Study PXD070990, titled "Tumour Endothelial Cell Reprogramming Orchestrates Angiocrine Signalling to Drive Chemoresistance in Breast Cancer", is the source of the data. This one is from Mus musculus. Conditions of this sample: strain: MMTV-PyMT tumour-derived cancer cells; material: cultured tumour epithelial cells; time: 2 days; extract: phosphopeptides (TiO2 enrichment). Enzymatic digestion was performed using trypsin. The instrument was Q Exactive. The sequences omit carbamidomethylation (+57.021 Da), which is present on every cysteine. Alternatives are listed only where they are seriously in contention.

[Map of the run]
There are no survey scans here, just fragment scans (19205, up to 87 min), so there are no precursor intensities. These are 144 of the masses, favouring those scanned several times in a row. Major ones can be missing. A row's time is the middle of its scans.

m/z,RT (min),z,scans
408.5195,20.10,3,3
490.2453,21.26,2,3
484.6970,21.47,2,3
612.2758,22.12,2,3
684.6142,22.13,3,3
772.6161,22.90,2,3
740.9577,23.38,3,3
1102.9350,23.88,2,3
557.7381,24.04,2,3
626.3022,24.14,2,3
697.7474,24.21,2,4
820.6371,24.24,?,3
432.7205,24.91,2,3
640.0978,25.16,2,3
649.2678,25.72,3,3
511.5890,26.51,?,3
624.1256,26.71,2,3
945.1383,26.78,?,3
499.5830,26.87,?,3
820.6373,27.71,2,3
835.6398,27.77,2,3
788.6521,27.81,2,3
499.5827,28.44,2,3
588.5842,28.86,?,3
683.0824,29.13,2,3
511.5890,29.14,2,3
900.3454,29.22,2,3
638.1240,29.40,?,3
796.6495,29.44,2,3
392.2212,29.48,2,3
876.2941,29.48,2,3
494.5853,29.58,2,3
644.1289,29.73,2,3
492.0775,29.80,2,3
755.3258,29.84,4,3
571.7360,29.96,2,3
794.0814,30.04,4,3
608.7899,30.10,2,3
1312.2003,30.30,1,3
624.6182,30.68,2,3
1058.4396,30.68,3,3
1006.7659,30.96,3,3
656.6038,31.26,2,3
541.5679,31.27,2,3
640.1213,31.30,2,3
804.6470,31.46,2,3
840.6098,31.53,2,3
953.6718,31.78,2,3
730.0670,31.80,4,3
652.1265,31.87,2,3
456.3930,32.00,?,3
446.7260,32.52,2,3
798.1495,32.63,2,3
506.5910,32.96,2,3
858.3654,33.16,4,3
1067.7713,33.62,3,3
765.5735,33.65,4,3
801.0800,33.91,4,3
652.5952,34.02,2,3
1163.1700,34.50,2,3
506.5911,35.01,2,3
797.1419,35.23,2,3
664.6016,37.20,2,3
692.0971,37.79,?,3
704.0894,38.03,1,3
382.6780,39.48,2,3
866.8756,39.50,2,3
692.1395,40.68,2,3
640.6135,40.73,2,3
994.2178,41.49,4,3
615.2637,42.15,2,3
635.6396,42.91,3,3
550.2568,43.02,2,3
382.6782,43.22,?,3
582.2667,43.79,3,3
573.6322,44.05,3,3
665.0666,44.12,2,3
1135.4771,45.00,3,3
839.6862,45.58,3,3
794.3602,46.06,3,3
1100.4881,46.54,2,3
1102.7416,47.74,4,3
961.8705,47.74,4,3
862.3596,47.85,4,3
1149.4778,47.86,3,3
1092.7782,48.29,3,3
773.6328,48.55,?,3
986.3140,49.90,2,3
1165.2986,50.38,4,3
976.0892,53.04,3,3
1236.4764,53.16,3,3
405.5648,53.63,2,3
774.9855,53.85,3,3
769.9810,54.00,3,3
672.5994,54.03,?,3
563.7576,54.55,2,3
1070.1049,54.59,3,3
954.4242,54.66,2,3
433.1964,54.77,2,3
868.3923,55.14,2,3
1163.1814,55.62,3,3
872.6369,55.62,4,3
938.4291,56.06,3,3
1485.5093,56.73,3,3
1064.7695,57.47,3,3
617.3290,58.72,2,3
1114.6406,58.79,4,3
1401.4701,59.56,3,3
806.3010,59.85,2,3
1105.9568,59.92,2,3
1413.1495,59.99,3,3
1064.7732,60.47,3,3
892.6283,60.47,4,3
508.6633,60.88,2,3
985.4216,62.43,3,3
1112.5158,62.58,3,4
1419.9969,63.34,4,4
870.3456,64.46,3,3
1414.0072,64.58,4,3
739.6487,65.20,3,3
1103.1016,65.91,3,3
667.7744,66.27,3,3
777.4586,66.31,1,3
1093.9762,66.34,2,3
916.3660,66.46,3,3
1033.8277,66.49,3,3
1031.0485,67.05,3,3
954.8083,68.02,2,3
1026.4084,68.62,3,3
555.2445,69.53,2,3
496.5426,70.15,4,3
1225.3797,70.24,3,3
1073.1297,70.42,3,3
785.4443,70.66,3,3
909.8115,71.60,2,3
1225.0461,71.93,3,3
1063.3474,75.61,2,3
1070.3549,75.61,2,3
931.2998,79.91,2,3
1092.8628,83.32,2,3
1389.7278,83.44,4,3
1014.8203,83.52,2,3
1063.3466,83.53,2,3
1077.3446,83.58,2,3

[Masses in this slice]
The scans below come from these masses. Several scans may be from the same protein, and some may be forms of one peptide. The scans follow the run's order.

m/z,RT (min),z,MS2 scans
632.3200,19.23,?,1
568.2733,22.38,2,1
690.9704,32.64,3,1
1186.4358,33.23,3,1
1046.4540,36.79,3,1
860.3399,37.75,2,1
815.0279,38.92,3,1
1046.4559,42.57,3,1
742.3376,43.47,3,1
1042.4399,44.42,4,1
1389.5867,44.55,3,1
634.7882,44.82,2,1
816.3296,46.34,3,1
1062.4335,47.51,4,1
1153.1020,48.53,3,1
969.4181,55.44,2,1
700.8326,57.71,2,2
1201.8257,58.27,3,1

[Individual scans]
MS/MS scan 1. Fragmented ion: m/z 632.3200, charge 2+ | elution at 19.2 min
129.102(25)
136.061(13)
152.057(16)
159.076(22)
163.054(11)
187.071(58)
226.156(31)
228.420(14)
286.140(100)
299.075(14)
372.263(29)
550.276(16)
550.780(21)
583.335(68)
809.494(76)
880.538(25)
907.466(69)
Fragment assignments:
- y1-H2O, 129.102
- a2, 159.076
- b2, 187.071
- internal PK, 226.156
- b3, 286.140
- y3, 372.263
- prec-H3PO4++, 583.335
- y7-H3PO4, 809.494
- y8-H3PO4, 880.538
- y7, 907.466
Proposed sequence: GEVAPKET[Phospho]PKK [0.90]

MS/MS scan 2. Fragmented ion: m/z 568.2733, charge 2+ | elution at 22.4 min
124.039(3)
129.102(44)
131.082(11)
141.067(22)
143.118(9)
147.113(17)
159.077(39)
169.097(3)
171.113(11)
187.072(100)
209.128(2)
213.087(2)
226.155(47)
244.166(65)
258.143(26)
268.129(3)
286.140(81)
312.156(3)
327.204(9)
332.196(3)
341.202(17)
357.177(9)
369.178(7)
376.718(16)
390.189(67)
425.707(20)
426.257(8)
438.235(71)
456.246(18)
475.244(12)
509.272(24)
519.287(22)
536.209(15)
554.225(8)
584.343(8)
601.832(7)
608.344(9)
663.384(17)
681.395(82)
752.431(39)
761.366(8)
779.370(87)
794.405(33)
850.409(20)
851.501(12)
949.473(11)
Compared with scan 1, this peptide measures about 128.09 Da lighter. Shared peaks include scan 1's b2 and b3. Shifted by that mass: that scan's y3 to 244.166 (y2 here), y7 to 779.370 (y6 here).
Fragment assignments:
- y1-H2O, 129.102
- internal VA-CO, 143.118
- y1, 147.113
- a2, 159.077
- internal AP, 169.097
- internal VA, 171.113
- b2, 187.072
- y2-H2O, 226.155
- y2, 244.166
- a3, 258.143
- b3-H2O, 268.129
- b3, 286.140
- y3-H3PO4, 327.204
- y6-H3PO4++, 341.202
- b4, 357.177
- y7-H3PO4++, 376.718
- y6++, 390.189
- y7++, 425.707
- y8-H3PO4++, 426.257
- y4-H3PO4, 456.246
- y8++, 475.244
- prec-H3PO4++, 519.287
- y4-H2O, 536.209
- y4, 554.225
- y5-H3PO4, 584.343
- y6-H3PO4, 681.395
- y7-H3PO4, 752.431
- y6-H2O, 761.366
- y6, 779.370
- b8-H3PO4, 794.405
- y7, 850.409
- y8-H3PO4, 851.501
- y8, 949.473
Proposed sequence: GEVAPKET[Phospho]PK [0.99]

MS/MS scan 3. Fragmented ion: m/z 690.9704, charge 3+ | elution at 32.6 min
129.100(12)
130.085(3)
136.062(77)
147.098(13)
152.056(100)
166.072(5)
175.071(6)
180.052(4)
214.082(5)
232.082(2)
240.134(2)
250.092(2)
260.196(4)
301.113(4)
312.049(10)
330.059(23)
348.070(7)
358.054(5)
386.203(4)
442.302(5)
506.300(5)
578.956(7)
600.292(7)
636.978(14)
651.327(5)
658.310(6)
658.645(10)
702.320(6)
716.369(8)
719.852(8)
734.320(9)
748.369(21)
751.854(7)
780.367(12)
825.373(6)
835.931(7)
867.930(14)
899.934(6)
Fragment assignments:
- y1-NH3, 130.085
- b2, 175.071
- b3-H2O, 214.082
- y2, 260.196
- b4-H3PO4, 301.113
- y4-CH4SO, 442.302
- y4, 506.300
- prec-H3PO4+++, 658.310
- prec-H3PO4+++ iso1, 658.645
- b14-H3PO4++, 734.320
- y13-CH4SO++, 748.369
- y12++, 751.854
- y13++, 780.367
- y16-H3PO4++, 899.934
Proposed sequence: SSGS[Phospho]LGHRPSQEM[Oxidation]DVM[Oxidation]LK [0.85] or another sequence or form [0.15]

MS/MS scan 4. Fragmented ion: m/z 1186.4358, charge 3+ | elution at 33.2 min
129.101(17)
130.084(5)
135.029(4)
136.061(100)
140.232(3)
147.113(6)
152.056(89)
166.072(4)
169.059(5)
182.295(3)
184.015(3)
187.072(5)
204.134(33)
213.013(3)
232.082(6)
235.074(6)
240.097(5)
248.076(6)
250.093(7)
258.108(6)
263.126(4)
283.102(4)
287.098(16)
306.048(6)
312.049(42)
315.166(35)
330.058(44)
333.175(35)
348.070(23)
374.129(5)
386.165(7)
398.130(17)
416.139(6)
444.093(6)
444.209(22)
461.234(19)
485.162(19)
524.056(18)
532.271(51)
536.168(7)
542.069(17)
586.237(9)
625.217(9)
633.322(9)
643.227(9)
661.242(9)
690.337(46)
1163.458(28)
Fragment assignments:
- y1-H2O, 129.101
- y1-NH3, 130.084
- y1, 147.113
- b2-H2O, 169.059
- b2, 187.072
- y2, 204.134
- internal M[Oxidation]S, 235.074
- internal EQ-H2O, 240.097
- internal EQ, 258.108
- b4-H2O, 283.102
- internal GGGD, 287.098
- y3-H2O, 315.166
- y3, 333.175
- internal QEQ, 386.165
- b5-H2O, 398.130
- b5, 416.139
- y4-NH3, 444.209
- y4, 461.234
- b6-H2O, 485.162
- y5, 532.271
- internal PTEEE, 586.237
- y6, 633.322
- b8-H2O, 643.227
- b8, 661.242
- y7, 690.337
- y11-H3PO4, 1163.458
Proposed sequence: EGGGDSSASSPTEEEQEQGEM[Oxidation]SACS[Phospho]DEGTAQEGK [0.85] or another sequence or form [0.15]

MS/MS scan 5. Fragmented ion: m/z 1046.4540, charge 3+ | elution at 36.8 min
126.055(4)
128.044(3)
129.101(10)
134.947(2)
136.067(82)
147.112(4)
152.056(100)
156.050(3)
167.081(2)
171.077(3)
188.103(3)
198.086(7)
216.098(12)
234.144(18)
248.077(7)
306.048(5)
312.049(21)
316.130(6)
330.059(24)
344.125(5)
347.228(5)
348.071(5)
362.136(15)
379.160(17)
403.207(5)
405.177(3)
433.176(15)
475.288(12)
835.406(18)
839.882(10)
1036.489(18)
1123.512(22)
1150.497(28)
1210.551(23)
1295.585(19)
Fragment assignments:
- y1-H2O, 129.101
- y1, 147.112
- a2, 188.103
- b2-H2O, 198.086
- b2, 216.098
- y2, 234.144
- internal PM[Oxidation]A, 316.130
- y3, 347.228
- b3-NH3, 362.136
- b3, 379.160
- internal PAPH, 403.207
- b4-NH3, 433.176
- y4, 475.288
- y8, 835.406
- y17-H3PO4++, 839.882
- y10, 1036.489
- y11, 1123.512
- b11-NH3, 1150.497
- y12, 1210.551
- y26-H3PO4++, 1295.585
Proposed sequence: QSYAPAPHPM[Oxidation]APPS[Phospho]PSTNSSSNSSGEQLSK [0.70] or QSYAPAPHPM[Oxidation]APPSPS[Phospho]TNSSSNSSGEQLSK [0.15] or another sequence or form [0.15]
The doubt is over which residue is modified.

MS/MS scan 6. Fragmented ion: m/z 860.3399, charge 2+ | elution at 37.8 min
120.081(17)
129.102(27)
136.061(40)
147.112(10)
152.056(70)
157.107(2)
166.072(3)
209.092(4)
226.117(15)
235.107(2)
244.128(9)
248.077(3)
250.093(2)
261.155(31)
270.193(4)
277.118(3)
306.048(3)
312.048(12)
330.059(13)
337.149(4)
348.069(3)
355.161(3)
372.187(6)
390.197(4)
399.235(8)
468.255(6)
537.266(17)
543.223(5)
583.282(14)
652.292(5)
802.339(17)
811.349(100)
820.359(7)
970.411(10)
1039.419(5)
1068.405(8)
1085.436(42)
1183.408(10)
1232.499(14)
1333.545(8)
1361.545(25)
Fragment assignments:
- immonium F, 120.081
- y1-H2O, 129.102
- y1, 147.112
- y2-NH3, 244.128
- y2, 261.155
- b2, 270.193
- internal FE, 277.118
- y3-H2O, 372.187
- y3, 390.197
- b3, 399.235
- b4-H3PO4, 468.255
- y4, 537.266
- b9-H3PO4++, 543.223
- b5-H3PO4, 583.282
- y5, 652.292
- prec-H3PO4++, 811.349
- b8-H3PO4, 970.411
- y8, 1039.419
- b9-H3PO4, 1085.436
- b9, 1183.408
- b10-H3PO4, 1232.499
- b11-H3PO4, 1361.545
Proposed sequence: RIES[Phospho]DEEEDFENK [0.99]

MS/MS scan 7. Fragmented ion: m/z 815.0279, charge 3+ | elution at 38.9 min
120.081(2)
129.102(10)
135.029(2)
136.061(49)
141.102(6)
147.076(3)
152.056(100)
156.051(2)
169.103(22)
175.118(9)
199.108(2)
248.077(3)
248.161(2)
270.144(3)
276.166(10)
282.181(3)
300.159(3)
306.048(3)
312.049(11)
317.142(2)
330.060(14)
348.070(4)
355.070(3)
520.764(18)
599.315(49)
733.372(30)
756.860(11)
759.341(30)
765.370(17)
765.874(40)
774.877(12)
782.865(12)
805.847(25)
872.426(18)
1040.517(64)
Fragment assignments:
- a2, 147.076
- y1, 175.118
- internal TPA, 270.144
- y2, 276.166
- internal PAL, 282.181
- y5++, 300.159
- internal SQT, 317.142
- y9++, 520.764
- y5, 599.315
- y6, 759.341
- y7, 872.426
- y9, 1040.517
Proposed sequence: SSPVNNHSS[Phospho]PSQTPALCPPETR [0.30] or SS[Phospho]PVNNHSSPSQTPALCPPETR [0.20] or S[Phospho]SPVNNHSSPSQTPALCPPETR [0.10] or SSPVNNHSSPSQT[Phospho]PALCPPETR [0.10] or another sequence or form [0.30]
The doubt is over which residue is modified.

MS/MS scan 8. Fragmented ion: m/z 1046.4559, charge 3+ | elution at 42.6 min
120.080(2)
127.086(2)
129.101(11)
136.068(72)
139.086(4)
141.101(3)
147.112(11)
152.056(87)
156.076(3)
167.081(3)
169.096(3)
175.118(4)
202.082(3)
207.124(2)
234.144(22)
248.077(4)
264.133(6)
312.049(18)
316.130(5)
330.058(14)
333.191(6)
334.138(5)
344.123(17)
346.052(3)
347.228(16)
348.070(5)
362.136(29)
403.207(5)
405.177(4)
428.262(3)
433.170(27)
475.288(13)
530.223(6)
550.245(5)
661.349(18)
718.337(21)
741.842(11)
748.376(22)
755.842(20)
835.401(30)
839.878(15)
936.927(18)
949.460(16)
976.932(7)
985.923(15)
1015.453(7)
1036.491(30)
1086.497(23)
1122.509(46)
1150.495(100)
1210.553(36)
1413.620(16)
Fragment assignments:
- y1-H2O, 129.101
- internal AP-CO, 141.101
- y1, 147.112
- internal AP, 169.096
- internal NS, 202.082
- y2, 234.144
- internal PM[Oxidation]A, 316.130
- y3, 347.228
- b3-NH3, 362.136
- internal PAPH, 403.207
- b4-NH3, 433.170
- y4, 475.288
- b5-NH3, 530.223
- internal PHPM[Oxidation]A, 550.245
- y6, 661.349
- y7, 748.376
- y8, 835.401
- y17-H3PO4++, 839.878
- y19-H3PO4++, 936.927
- b9, 949.460
- y19++, 985.923
- y10, 1036.491
- b11-NH3, 1150.495
- y12, 1210.553
Proposed sequence: QSYAPAPHPM[Oxidation]APPS[Phospho]PSTNSSSNSSGEQLSK [0.70] or QSYAPAPHPM[Oxidation]APPSPS[Phospho]TNSSSNSSGEQLSK [0.15] or another sequence or form [0.15]
The doubt is over which residue is modified.

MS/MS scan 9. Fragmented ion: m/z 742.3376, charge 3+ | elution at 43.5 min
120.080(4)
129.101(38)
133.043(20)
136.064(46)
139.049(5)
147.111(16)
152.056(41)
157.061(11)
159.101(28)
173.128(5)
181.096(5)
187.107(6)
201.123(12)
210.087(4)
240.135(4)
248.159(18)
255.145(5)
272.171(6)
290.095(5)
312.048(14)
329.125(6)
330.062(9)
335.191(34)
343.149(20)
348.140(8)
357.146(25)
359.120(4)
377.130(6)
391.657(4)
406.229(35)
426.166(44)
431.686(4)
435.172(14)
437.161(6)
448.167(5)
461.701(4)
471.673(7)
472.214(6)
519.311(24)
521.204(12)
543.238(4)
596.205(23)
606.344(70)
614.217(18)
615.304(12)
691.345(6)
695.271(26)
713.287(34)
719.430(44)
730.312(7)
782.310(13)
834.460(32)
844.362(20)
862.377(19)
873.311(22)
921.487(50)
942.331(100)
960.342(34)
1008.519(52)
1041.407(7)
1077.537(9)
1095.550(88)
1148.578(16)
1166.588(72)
Fragment assignments:
- y1-H2O, 129.101
- immonium C(cam), 133.043
- y1, 147.111
- internal IS-CO, 173.128
- internal SV, 187.107
- internal IS, 201.123
- y2, 248.159
- b3-H3PO4, 255.145
- internal SSD, 290.095
- y3, 335.191
- b7-H2O++, 348.140
- b7++, 357.146
- internal SSSD, 377.130
- y4, 406.229
- b9-H3PO4++, 431.686
- b8++, 437.161
- b9-H2O++, 471.673
- y5, 519.311
- b10-H2O++, 521.204
- b6-H2O, 596.205
- y6, 606.344
- b6, 614.217
- b7-H3PO4, 615.304
- b7-H2O, 695.271
- b7, 713.287
- y7, 719.430
- y8, 834.460
- b9-H3PO4, 862.377
- b8, 873.311
- y9, 921.487
- b9-H2O, 942.331
- b9, 960.342
- y10, 1008.519
- b10-H2O, 1041.407
- y11-H2O, 1077.537
- y11, 1095.550
- y12-H2O, 1148.578
- y12, 1166.588
Proposed sequence: KGS[Phospho]SSSVCSVASSSDISLASTK [0.45] or KGSS[Phospho]SSVCSVASSSDISLASTK [0.40] or KGSSS[Phospho]SVCSVASSSDISLASTK [0.10]
The doubt is over which residue is modified.

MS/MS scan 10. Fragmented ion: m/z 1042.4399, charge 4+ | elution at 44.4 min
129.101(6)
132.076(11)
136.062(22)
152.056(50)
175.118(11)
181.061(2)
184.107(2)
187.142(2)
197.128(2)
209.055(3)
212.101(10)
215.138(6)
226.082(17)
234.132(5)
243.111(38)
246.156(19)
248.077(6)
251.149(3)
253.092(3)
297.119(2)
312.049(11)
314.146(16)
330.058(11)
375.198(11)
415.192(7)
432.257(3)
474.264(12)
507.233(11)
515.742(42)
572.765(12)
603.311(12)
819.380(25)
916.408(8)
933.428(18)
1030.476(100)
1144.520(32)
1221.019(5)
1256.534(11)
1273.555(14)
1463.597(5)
Fragment assignments:
- y1, 175.118
- internal NP-CO, 184.107
- internal TI-CO, 187.142
- internal TI-H2O, 197.128
- internal NP, 212.101
- internal TI, 215.138
- b2-NH3, 226.082
- b2, 243.111
- y2, 246.156
- b3-NH3, 297.119
- b3, 314.146
- y3, 375.198
- b4, 415.192
- y4, 474.264
- y9-NH3++, 507.233
- y9++, 515.742
- y10++, 572.765
- y5, 603.311
- y7, 819.380
- y8-NH3, 916.408
- y8, 933.428
- y9, 1030.476
- y10, 1144.520
- y11-NH3, 1256.534
- y11, 1273.555
- b14, 1463.597
Proposed sequence: NQATSASSEKDNDDDQS[Phospho]DKGTYTIELENPNSEEVEAR [0.30] or NQATSASSEKDNDDDQSDKGT[Phospho]YTIELENPNSEEVEAR [0.15] or NQATSAS[Phospho]SEKDNDDDQSDKGTYTIELENPNSEEVEAR [0.15] or NQATSASSEKDNDDDQSDKGTYT[Phospho]IELENPNSEEVEAR [0.10] or another sequence or form [0.30]
The doubt is over which residue is modified.

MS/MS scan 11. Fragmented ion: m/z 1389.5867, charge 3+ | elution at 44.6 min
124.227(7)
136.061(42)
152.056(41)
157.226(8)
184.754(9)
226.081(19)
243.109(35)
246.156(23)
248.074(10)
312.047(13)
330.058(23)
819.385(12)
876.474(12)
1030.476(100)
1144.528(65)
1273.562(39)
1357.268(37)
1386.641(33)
Fragment assignments:
- b2-NH3, 226.081
- b2, 243.109
- y2, 246.156
- y7, 819.385
- y9, 1030.476
- y10, 1144.528
- y11, 1273.562
- y12, 1386.641
Proposed sequence: NQATS[Phospho]ASSEKDNDDDQSDKGTYTIELENPNSEEVEAR [0.10] or NQATSAS[Phospho]SEKDNDDDQSDKGTYTIELENPNSEEVEAR [0.10] or NQATSASS[Phospho]EKDNDDDQSDKGTYTIELENPNSEEVEAR [0.10] or NQATSASSEKDNDDDQS[Phospho]DKGTYTIELENPNSEEVEAR [0.10] or another sequence or form [0.60]
The doubt is over which residue is modified.

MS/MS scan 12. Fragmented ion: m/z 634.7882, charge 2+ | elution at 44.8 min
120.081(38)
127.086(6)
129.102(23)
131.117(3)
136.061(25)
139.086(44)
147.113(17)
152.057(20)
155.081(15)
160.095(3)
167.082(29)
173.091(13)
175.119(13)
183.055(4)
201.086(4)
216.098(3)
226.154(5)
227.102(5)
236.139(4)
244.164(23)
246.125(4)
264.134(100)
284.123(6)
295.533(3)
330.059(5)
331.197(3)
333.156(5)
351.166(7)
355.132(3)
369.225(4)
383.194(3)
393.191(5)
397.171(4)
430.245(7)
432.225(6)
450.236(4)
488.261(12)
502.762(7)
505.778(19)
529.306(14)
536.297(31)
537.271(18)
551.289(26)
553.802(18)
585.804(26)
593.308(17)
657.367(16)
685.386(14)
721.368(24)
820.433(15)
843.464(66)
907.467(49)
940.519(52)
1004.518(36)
Fragment assignments:
- b2-H3PO4, 167.082
- y1, 175.119
- b3-H3PO4, 264.134
- b4-H3PO4, 351.166
- y3, 393.191
- b5-H3PO4, 450.236
- y4-H2O, 488.261
- y9++, 502.762
- y5-CH4SO, 529.306
- y10++, 551.289
- prec-H3PO4++, 585.804
- y5, 593.308
- y6-CH4SO, 657.367
- y6, 721.368
- y7, 820.433
- y8-CH4SO, 843.464
- y8, 907.467
- y9-CH4SO, 940.519
- y9, 1004.518
Proposed sequence: S[Phospho]PPSVQSLAM[Oxidation]R [0.99]

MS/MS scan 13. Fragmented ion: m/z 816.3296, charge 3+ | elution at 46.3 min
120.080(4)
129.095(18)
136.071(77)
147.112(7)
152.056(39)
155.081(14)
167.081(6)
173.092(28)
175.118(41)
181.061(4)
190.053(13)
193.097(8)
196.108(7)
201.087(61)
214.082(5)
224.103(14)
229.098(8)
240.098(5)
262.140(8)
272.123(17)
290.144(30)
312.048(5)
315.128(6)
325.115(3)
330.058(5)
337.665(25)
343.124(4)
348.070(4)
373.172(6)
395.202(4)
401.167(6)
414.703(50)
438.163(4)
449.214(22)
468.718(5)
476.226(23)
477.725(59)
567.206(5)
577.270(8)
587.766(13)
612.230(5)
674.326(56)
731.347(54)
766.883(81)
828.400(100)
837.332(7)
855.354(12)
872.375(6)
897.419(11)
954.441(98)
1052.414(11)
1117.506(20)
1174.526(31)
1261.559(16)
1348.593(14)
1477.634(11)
Fragment assignments:
- internal PG, 155.081
- a2, 173.092
- y1, 175.118
- b2, 201.087
- b3, 272.123
- y2, 290.144
- internal AEN, 315.128
- y5++, 337.665
- a4, 373.172
- b4, 401.167
- y7++, 414.703
- y8-H3PO4++, 449.214
- y3, 476.226
- y9-H3PO4++, 477.725
- y4, 577.270
- y11-H3PO4++, 587.766
- b6-NH3, 612.230
- y5, 674.326
- y6, 731.347
- y7, 828.400
- b9-NH3, 855.354
- b9, 872.375
- y8-H3PO4, 897.419
- y9-H3PO4, 954.441
- y9, 1052.414
- y10-H3PO4, 1117.506
- y11-H3PO4, 1174.526
- y12-H3PO4, 1261.559
- y13-H3PO4, 1348.593
- y14-H3PO4, 1477.634
Proposed sequence: AEAENNSGVESSGYGS[Phospho]PGPTWDR [0.99]

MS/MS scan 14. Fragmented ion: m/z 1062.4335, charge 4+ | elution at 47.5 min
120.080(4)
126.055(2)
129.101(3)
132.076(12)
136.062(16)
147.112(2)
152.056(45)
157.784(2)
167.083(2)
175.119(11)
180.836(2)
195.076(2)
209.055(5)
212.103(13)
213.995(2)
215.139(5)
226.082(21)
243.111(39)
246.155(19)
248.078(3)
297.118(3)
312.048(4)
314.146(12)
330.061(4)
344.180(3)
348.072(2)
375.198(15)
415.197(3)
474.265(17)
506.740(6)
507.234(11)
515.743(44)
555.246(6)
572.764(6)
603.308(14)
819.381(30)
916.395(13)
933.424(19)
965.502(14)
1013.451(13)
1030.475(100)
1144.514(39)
Fragment assignments:
- y1, 175.119
- internal NP, 212.103
- internal TI, 215.139
- b2-NH3, 226.082
- b2, 243.111
- y2, 246.155
- b3-NH3, 297.118
- b3, 314.146
- internal TIE, 344.180
- y3, 375.198
- b4, 415.197
- y4, 474.265
- y9-H2O++, 506.740
- y9-NH3++, 507.234
- y9++, 515.743
- b6-H2O, 555.246
- y10++, 572.764
- y5, 603.308
- y7, 819.381
- y8-NH3, 916.395
- y8, 933.424
- y9-NH3, 1013.451
- y9, 1030.475
- y10, 1144.514
Proposed sequence: NQATSASS[Phospho]EKDNDDDQS[Phospho]DKGTYTIELENPNSEEVEAR [0.10] or NQATS[Phospho]ASSEKDNDDDQS[Phospho]DKGTYTIELENPNSEEVEAR [0.05] or NQATS[Phospho]ASS[Phospho]EKDNDDDQSDKGTYTIELENPNSEEVEAR [0.05] or NQATSAS[Phospho]SEKDNDDDQS[Phospho]DKGTYTIELENPNSEEVEAR [0.05] or another sequence or form [0.75]
The doubt is over which residue is modified.

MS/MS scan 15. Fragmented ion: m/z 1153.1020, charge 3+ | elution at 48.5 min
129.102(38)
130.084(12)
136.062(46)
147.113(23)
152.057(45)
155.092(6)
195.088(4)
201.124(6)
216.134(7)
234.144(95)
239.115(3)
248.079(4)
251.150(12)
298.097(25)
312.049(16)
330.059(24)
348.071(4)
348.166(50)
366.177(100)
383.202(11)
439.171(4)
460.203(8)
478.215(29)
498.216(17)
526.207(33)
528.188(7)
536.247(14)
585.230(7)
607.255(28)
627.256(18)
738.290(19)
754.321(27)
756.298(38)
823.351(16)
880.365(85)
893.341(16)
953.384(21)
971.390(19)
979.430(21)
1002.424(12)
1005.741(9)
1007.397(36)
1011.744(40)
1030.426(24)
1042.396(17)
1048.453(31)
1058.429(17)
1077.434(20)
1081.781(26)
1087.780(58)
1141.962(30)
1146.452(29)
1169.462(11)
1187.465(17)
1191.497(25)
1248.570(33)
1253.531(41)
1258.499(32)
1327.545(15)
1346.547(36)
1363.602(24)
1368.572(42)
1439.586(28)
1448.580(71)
Fragment assignments:
- y1-H2O, 129.102
- y1-NH3, 130.084
- y1, 147.113
- internal GH, 195.088
- a2, 201.124
- y2-H2O, 216.134
- y2, 234.144
- internal LH, 251.150
- internal HC, 298.097
- b3-H2O, 348.166
- b3, 366.177
- y4-H2O, 460.203
- y4, 478.215
- a4, 498.216
- b4, 526.207
- internal HCTE, 528.188
- b10-H2O++, 585.230
- y5, 607.255
- b5, 627.256
- b6-H2O, 738.290
- y6, 754.321
- b6, 756.298
- y7-H3PO4, 823.351
- y8-H3PO4, 880.365
- b8-H2O, 953.384
- b8, 971.390
- y9-H3PO4, 979.430
- b18++, 1007.397
- a9, 1030.426
- b19-NH3++, 1042.396
- b9, 1058.429
- b21-H3PO4++, 1141.962
- b10-H2O, 1169.462
- b10, 1187.465
- b22-H3PO4++, 1191.497
- b11, 1258.499
- y12-H3PO4, 1346.547
Proposed sequence: DLHCTESQSEASTEEGHDSLS[Phospho]VGS[Phospho]FEEDSK [0.90] or DLHCTESQSEASTEEGHDS[Phospho]LSVGS[Phospho]FEEDSK [0.10]
The doubt is over which residue is modified.

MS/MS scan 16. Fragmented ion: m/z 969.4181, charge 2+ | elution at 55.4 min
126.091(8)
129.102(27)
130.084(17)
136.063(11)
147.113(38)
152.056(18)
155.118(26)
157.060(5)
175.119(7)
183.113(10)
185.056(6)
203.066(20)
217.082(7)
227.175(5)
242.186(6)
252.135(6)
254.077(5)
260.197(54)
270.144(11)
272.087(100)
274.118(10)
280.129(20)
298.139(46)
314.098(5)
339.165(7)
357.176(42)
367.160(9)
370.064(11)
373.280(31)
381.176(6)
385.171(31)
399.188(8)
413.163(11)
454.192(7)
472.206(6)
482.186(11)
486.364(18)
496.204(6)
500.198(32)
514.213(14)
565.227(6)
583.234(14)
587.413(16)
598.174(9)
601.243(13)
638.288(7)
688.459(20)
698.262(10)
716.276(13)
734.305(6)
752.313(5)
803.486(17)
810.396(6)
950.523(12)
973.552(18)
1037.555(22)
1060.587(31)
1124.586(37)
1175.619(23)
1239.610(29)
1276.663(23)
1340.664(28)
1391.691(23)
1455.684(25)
Fragment assignments:
- y1-H2O, 129.102
- y1, 147.113
- b2-H2O, 185.056
- b2, 203.066
- internal DT, 217.082
- internal LI, 227.175
- y2-H2O, 242.186
- y2, 260.197
- b3-H3PO4, 272.087
- b3, 370.064
- y3, 373.280
- b4-H3PO4, 385.171
- y4, 486.364
- b5-H3PO4, 500.198
- y5, 587.413
- b5, 598.174
- b6-H3PO4, 601.243
- y6, 688.459
- b7-H3PO4, 716.276
- y7, 803.486
- y8, 950.523
- y9-CH4SO, 973.552
- y9, 1037.555
- y10-CH4SO, 1060.587
- y10, 1124.586
- y11-CH4SO, 1175.619
- y11, 1239.610
- y12-CH4SO, 1276.663
- y12, 1340.664
- y13-CH4SO, 1391.691
- y13, 1455.684
Proposed sequence: SDS[Phospho]LDTDSSM[Oxidation]DTTLILK [0.95]

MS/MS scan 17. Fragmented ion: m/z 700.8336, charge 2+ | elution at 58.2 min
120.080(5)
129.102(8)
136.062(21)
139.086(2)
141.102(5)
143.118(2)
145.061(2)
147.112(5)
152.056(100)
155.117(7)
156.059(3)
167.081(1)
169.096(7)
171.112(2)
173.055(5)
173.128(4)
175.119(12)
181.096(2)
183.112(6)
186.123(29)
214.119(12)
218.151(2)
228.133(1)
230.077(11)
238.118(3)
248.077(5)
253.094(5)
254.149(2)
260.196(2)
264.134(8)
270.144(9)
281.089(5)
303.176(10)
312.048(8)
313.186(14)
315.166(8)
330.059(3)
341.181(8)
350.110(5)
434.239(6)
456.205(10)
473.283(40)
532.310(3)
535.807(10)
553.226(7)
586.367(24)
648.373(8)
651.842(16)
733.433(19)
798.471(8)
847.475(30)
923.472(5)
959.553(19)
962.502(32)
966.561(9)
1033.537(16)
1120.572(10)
Fragment assignments:
- immonium F, 120.080
- internal IG-CO, 143.118
- internal IG, 171.112
- y1, 175.119
- b2-H3PO4, 183.112
- internal DN, 230.077
- a2, 253.094
- b3-H3PO4, 270.144
- b2, 281.089
- y2, 303.176
- b4-H3PO4, 341.181
- b3-H2O, 350.110
- b5-H3PO4, 456.205
- y4, 473.283
- y5, 586.367
- prec-H3PO4++, 651.842
- y6, 733.433
- y7, 847.475
- y8, 962.502
- y9, 1033.537
- y10, 1120.572
Proposed sequence: S[Phospho]LSADNFIGIQR [0.99]

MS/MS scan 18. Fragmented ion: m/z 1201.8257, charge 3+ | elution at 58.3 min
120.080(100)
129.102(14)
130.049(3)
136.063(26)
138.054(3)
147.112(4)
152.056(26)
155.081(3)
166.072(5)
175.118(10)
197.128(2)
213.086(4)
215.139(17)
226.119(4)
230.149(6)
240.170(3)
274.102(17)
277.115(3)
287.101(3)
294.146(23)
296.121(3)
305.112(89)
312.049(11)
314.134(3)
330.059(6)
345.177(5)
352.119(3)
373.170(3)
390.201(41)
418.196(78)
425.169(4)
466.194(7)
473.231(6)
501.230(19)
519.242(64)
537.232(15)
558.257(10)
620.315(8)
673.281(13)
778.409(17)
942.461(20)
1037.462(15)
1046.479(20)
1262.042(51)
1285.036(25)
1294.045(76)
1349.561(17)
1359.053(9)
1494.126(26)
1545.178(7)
Fragment assignments: nothing assigned
Proposed sequence: no peptide assigned

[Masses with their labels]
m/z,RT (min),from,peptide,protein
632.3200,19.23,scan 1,GEVAPKET[Phospho]PKK,Marcksl1
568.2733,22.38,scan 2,GEVAPKET[Phospho]PK,Marcksl1
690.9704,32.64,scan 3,SSGS[Phospho]LGHRPSQEM[Oxidation]DVM[Oxidation]LK,Cep170
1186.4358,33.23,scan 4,EGGGDSSASSPTEEEQEQGEM[Oxidation]SACS[Phospho]DEGTAQEGK,Marcksl1
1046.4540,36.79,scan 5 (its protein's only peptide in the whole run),QSYAPAPHPM[Oxidation]APPS[Phospho]PSTNSSSNSSGEQLSK (site uncertain),Rbms3 (rests on one peptide)
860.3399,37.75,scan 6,RIES[Phospho]DEEEDFENK,Rsf1
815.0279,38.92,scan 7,SSPVNNHSS[Phospho]PSQTPALCPPETR (only a guess),"Cep170, if the peptide is right"
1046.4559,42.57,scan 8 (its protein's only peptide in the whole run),QSYAPAPHPM[Oxidation]APPS[Phospho]PSTNSSSNSSGEQLSK (site uncertain),Rbms3 (rests on one peptide)
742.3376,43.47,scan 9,KGS[Phospho]SSSVCSVASSSDISLASTK (site uncertain),Hectd1
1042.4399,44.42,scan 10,NQATSASSEKDNDDDQS[Phospho]DKGTYTIELENPNSEEVEAR (only a guess),"Cep170, if the peptide is right"
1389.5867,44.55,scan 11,NQATS[Phospho]ASSEKDNDDDQSDKGTYTIELENPNSEEVEAR (only a guess),"Cep170, if the peptide is right"
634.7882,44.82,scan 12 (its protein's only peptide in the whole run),S[Phospho]PPSVQSLAM[Oxidation]R,Ehmt2 (rests on one peptide)
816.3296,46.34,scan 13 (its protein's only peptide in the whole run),AEAENNSGVESSGYGS[Phospho]PGPTWDR,Dhx9 (or a close relative) (rests on one peptide)
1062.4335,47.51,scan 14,NQATSASS[Phospho]EKDNDDDQS[Phospho]DKGTYTIELENPNSEEVEAR (only a guess),"Cep170, if the peptide is right"
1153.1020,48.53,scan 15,DLHCTESQSEASTEEGHDSLS[Phospho]VGS[Phospho]FEEDSK (site uncertain),Hectd1
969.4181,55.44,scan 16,SDS[Phospho]LDTDSSM[Oxidation]DTTLILK,Cep170
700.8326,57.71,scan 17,S[Phospho]LSADNFIGIQR,Ccnyl1
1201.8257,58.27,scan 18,unknown,-

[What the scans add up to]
- Scans 1, 2 and 4: 3 peptides of MARCKS-related protein (Marcksl1, P28667). These scans cover residues 78-88 and 111-144 of its 200 residues.
- Scans 3 and 16: 2 peptides of Centrosomal protein of 170 kDa (Cep170, Q6A065). These scans cover residues 460-477 and 870-886 of its 1588 residues. Scans 7, 10, 11 and 14 may belong here too.
- Scans 9 and 15: 2 peptides of E3 ubiquitin-protein ligase HECTD1 (Hectd1, Q69ZR2). These scans cover residues 1387-1408 and 2300-2329 of its 2618 residues.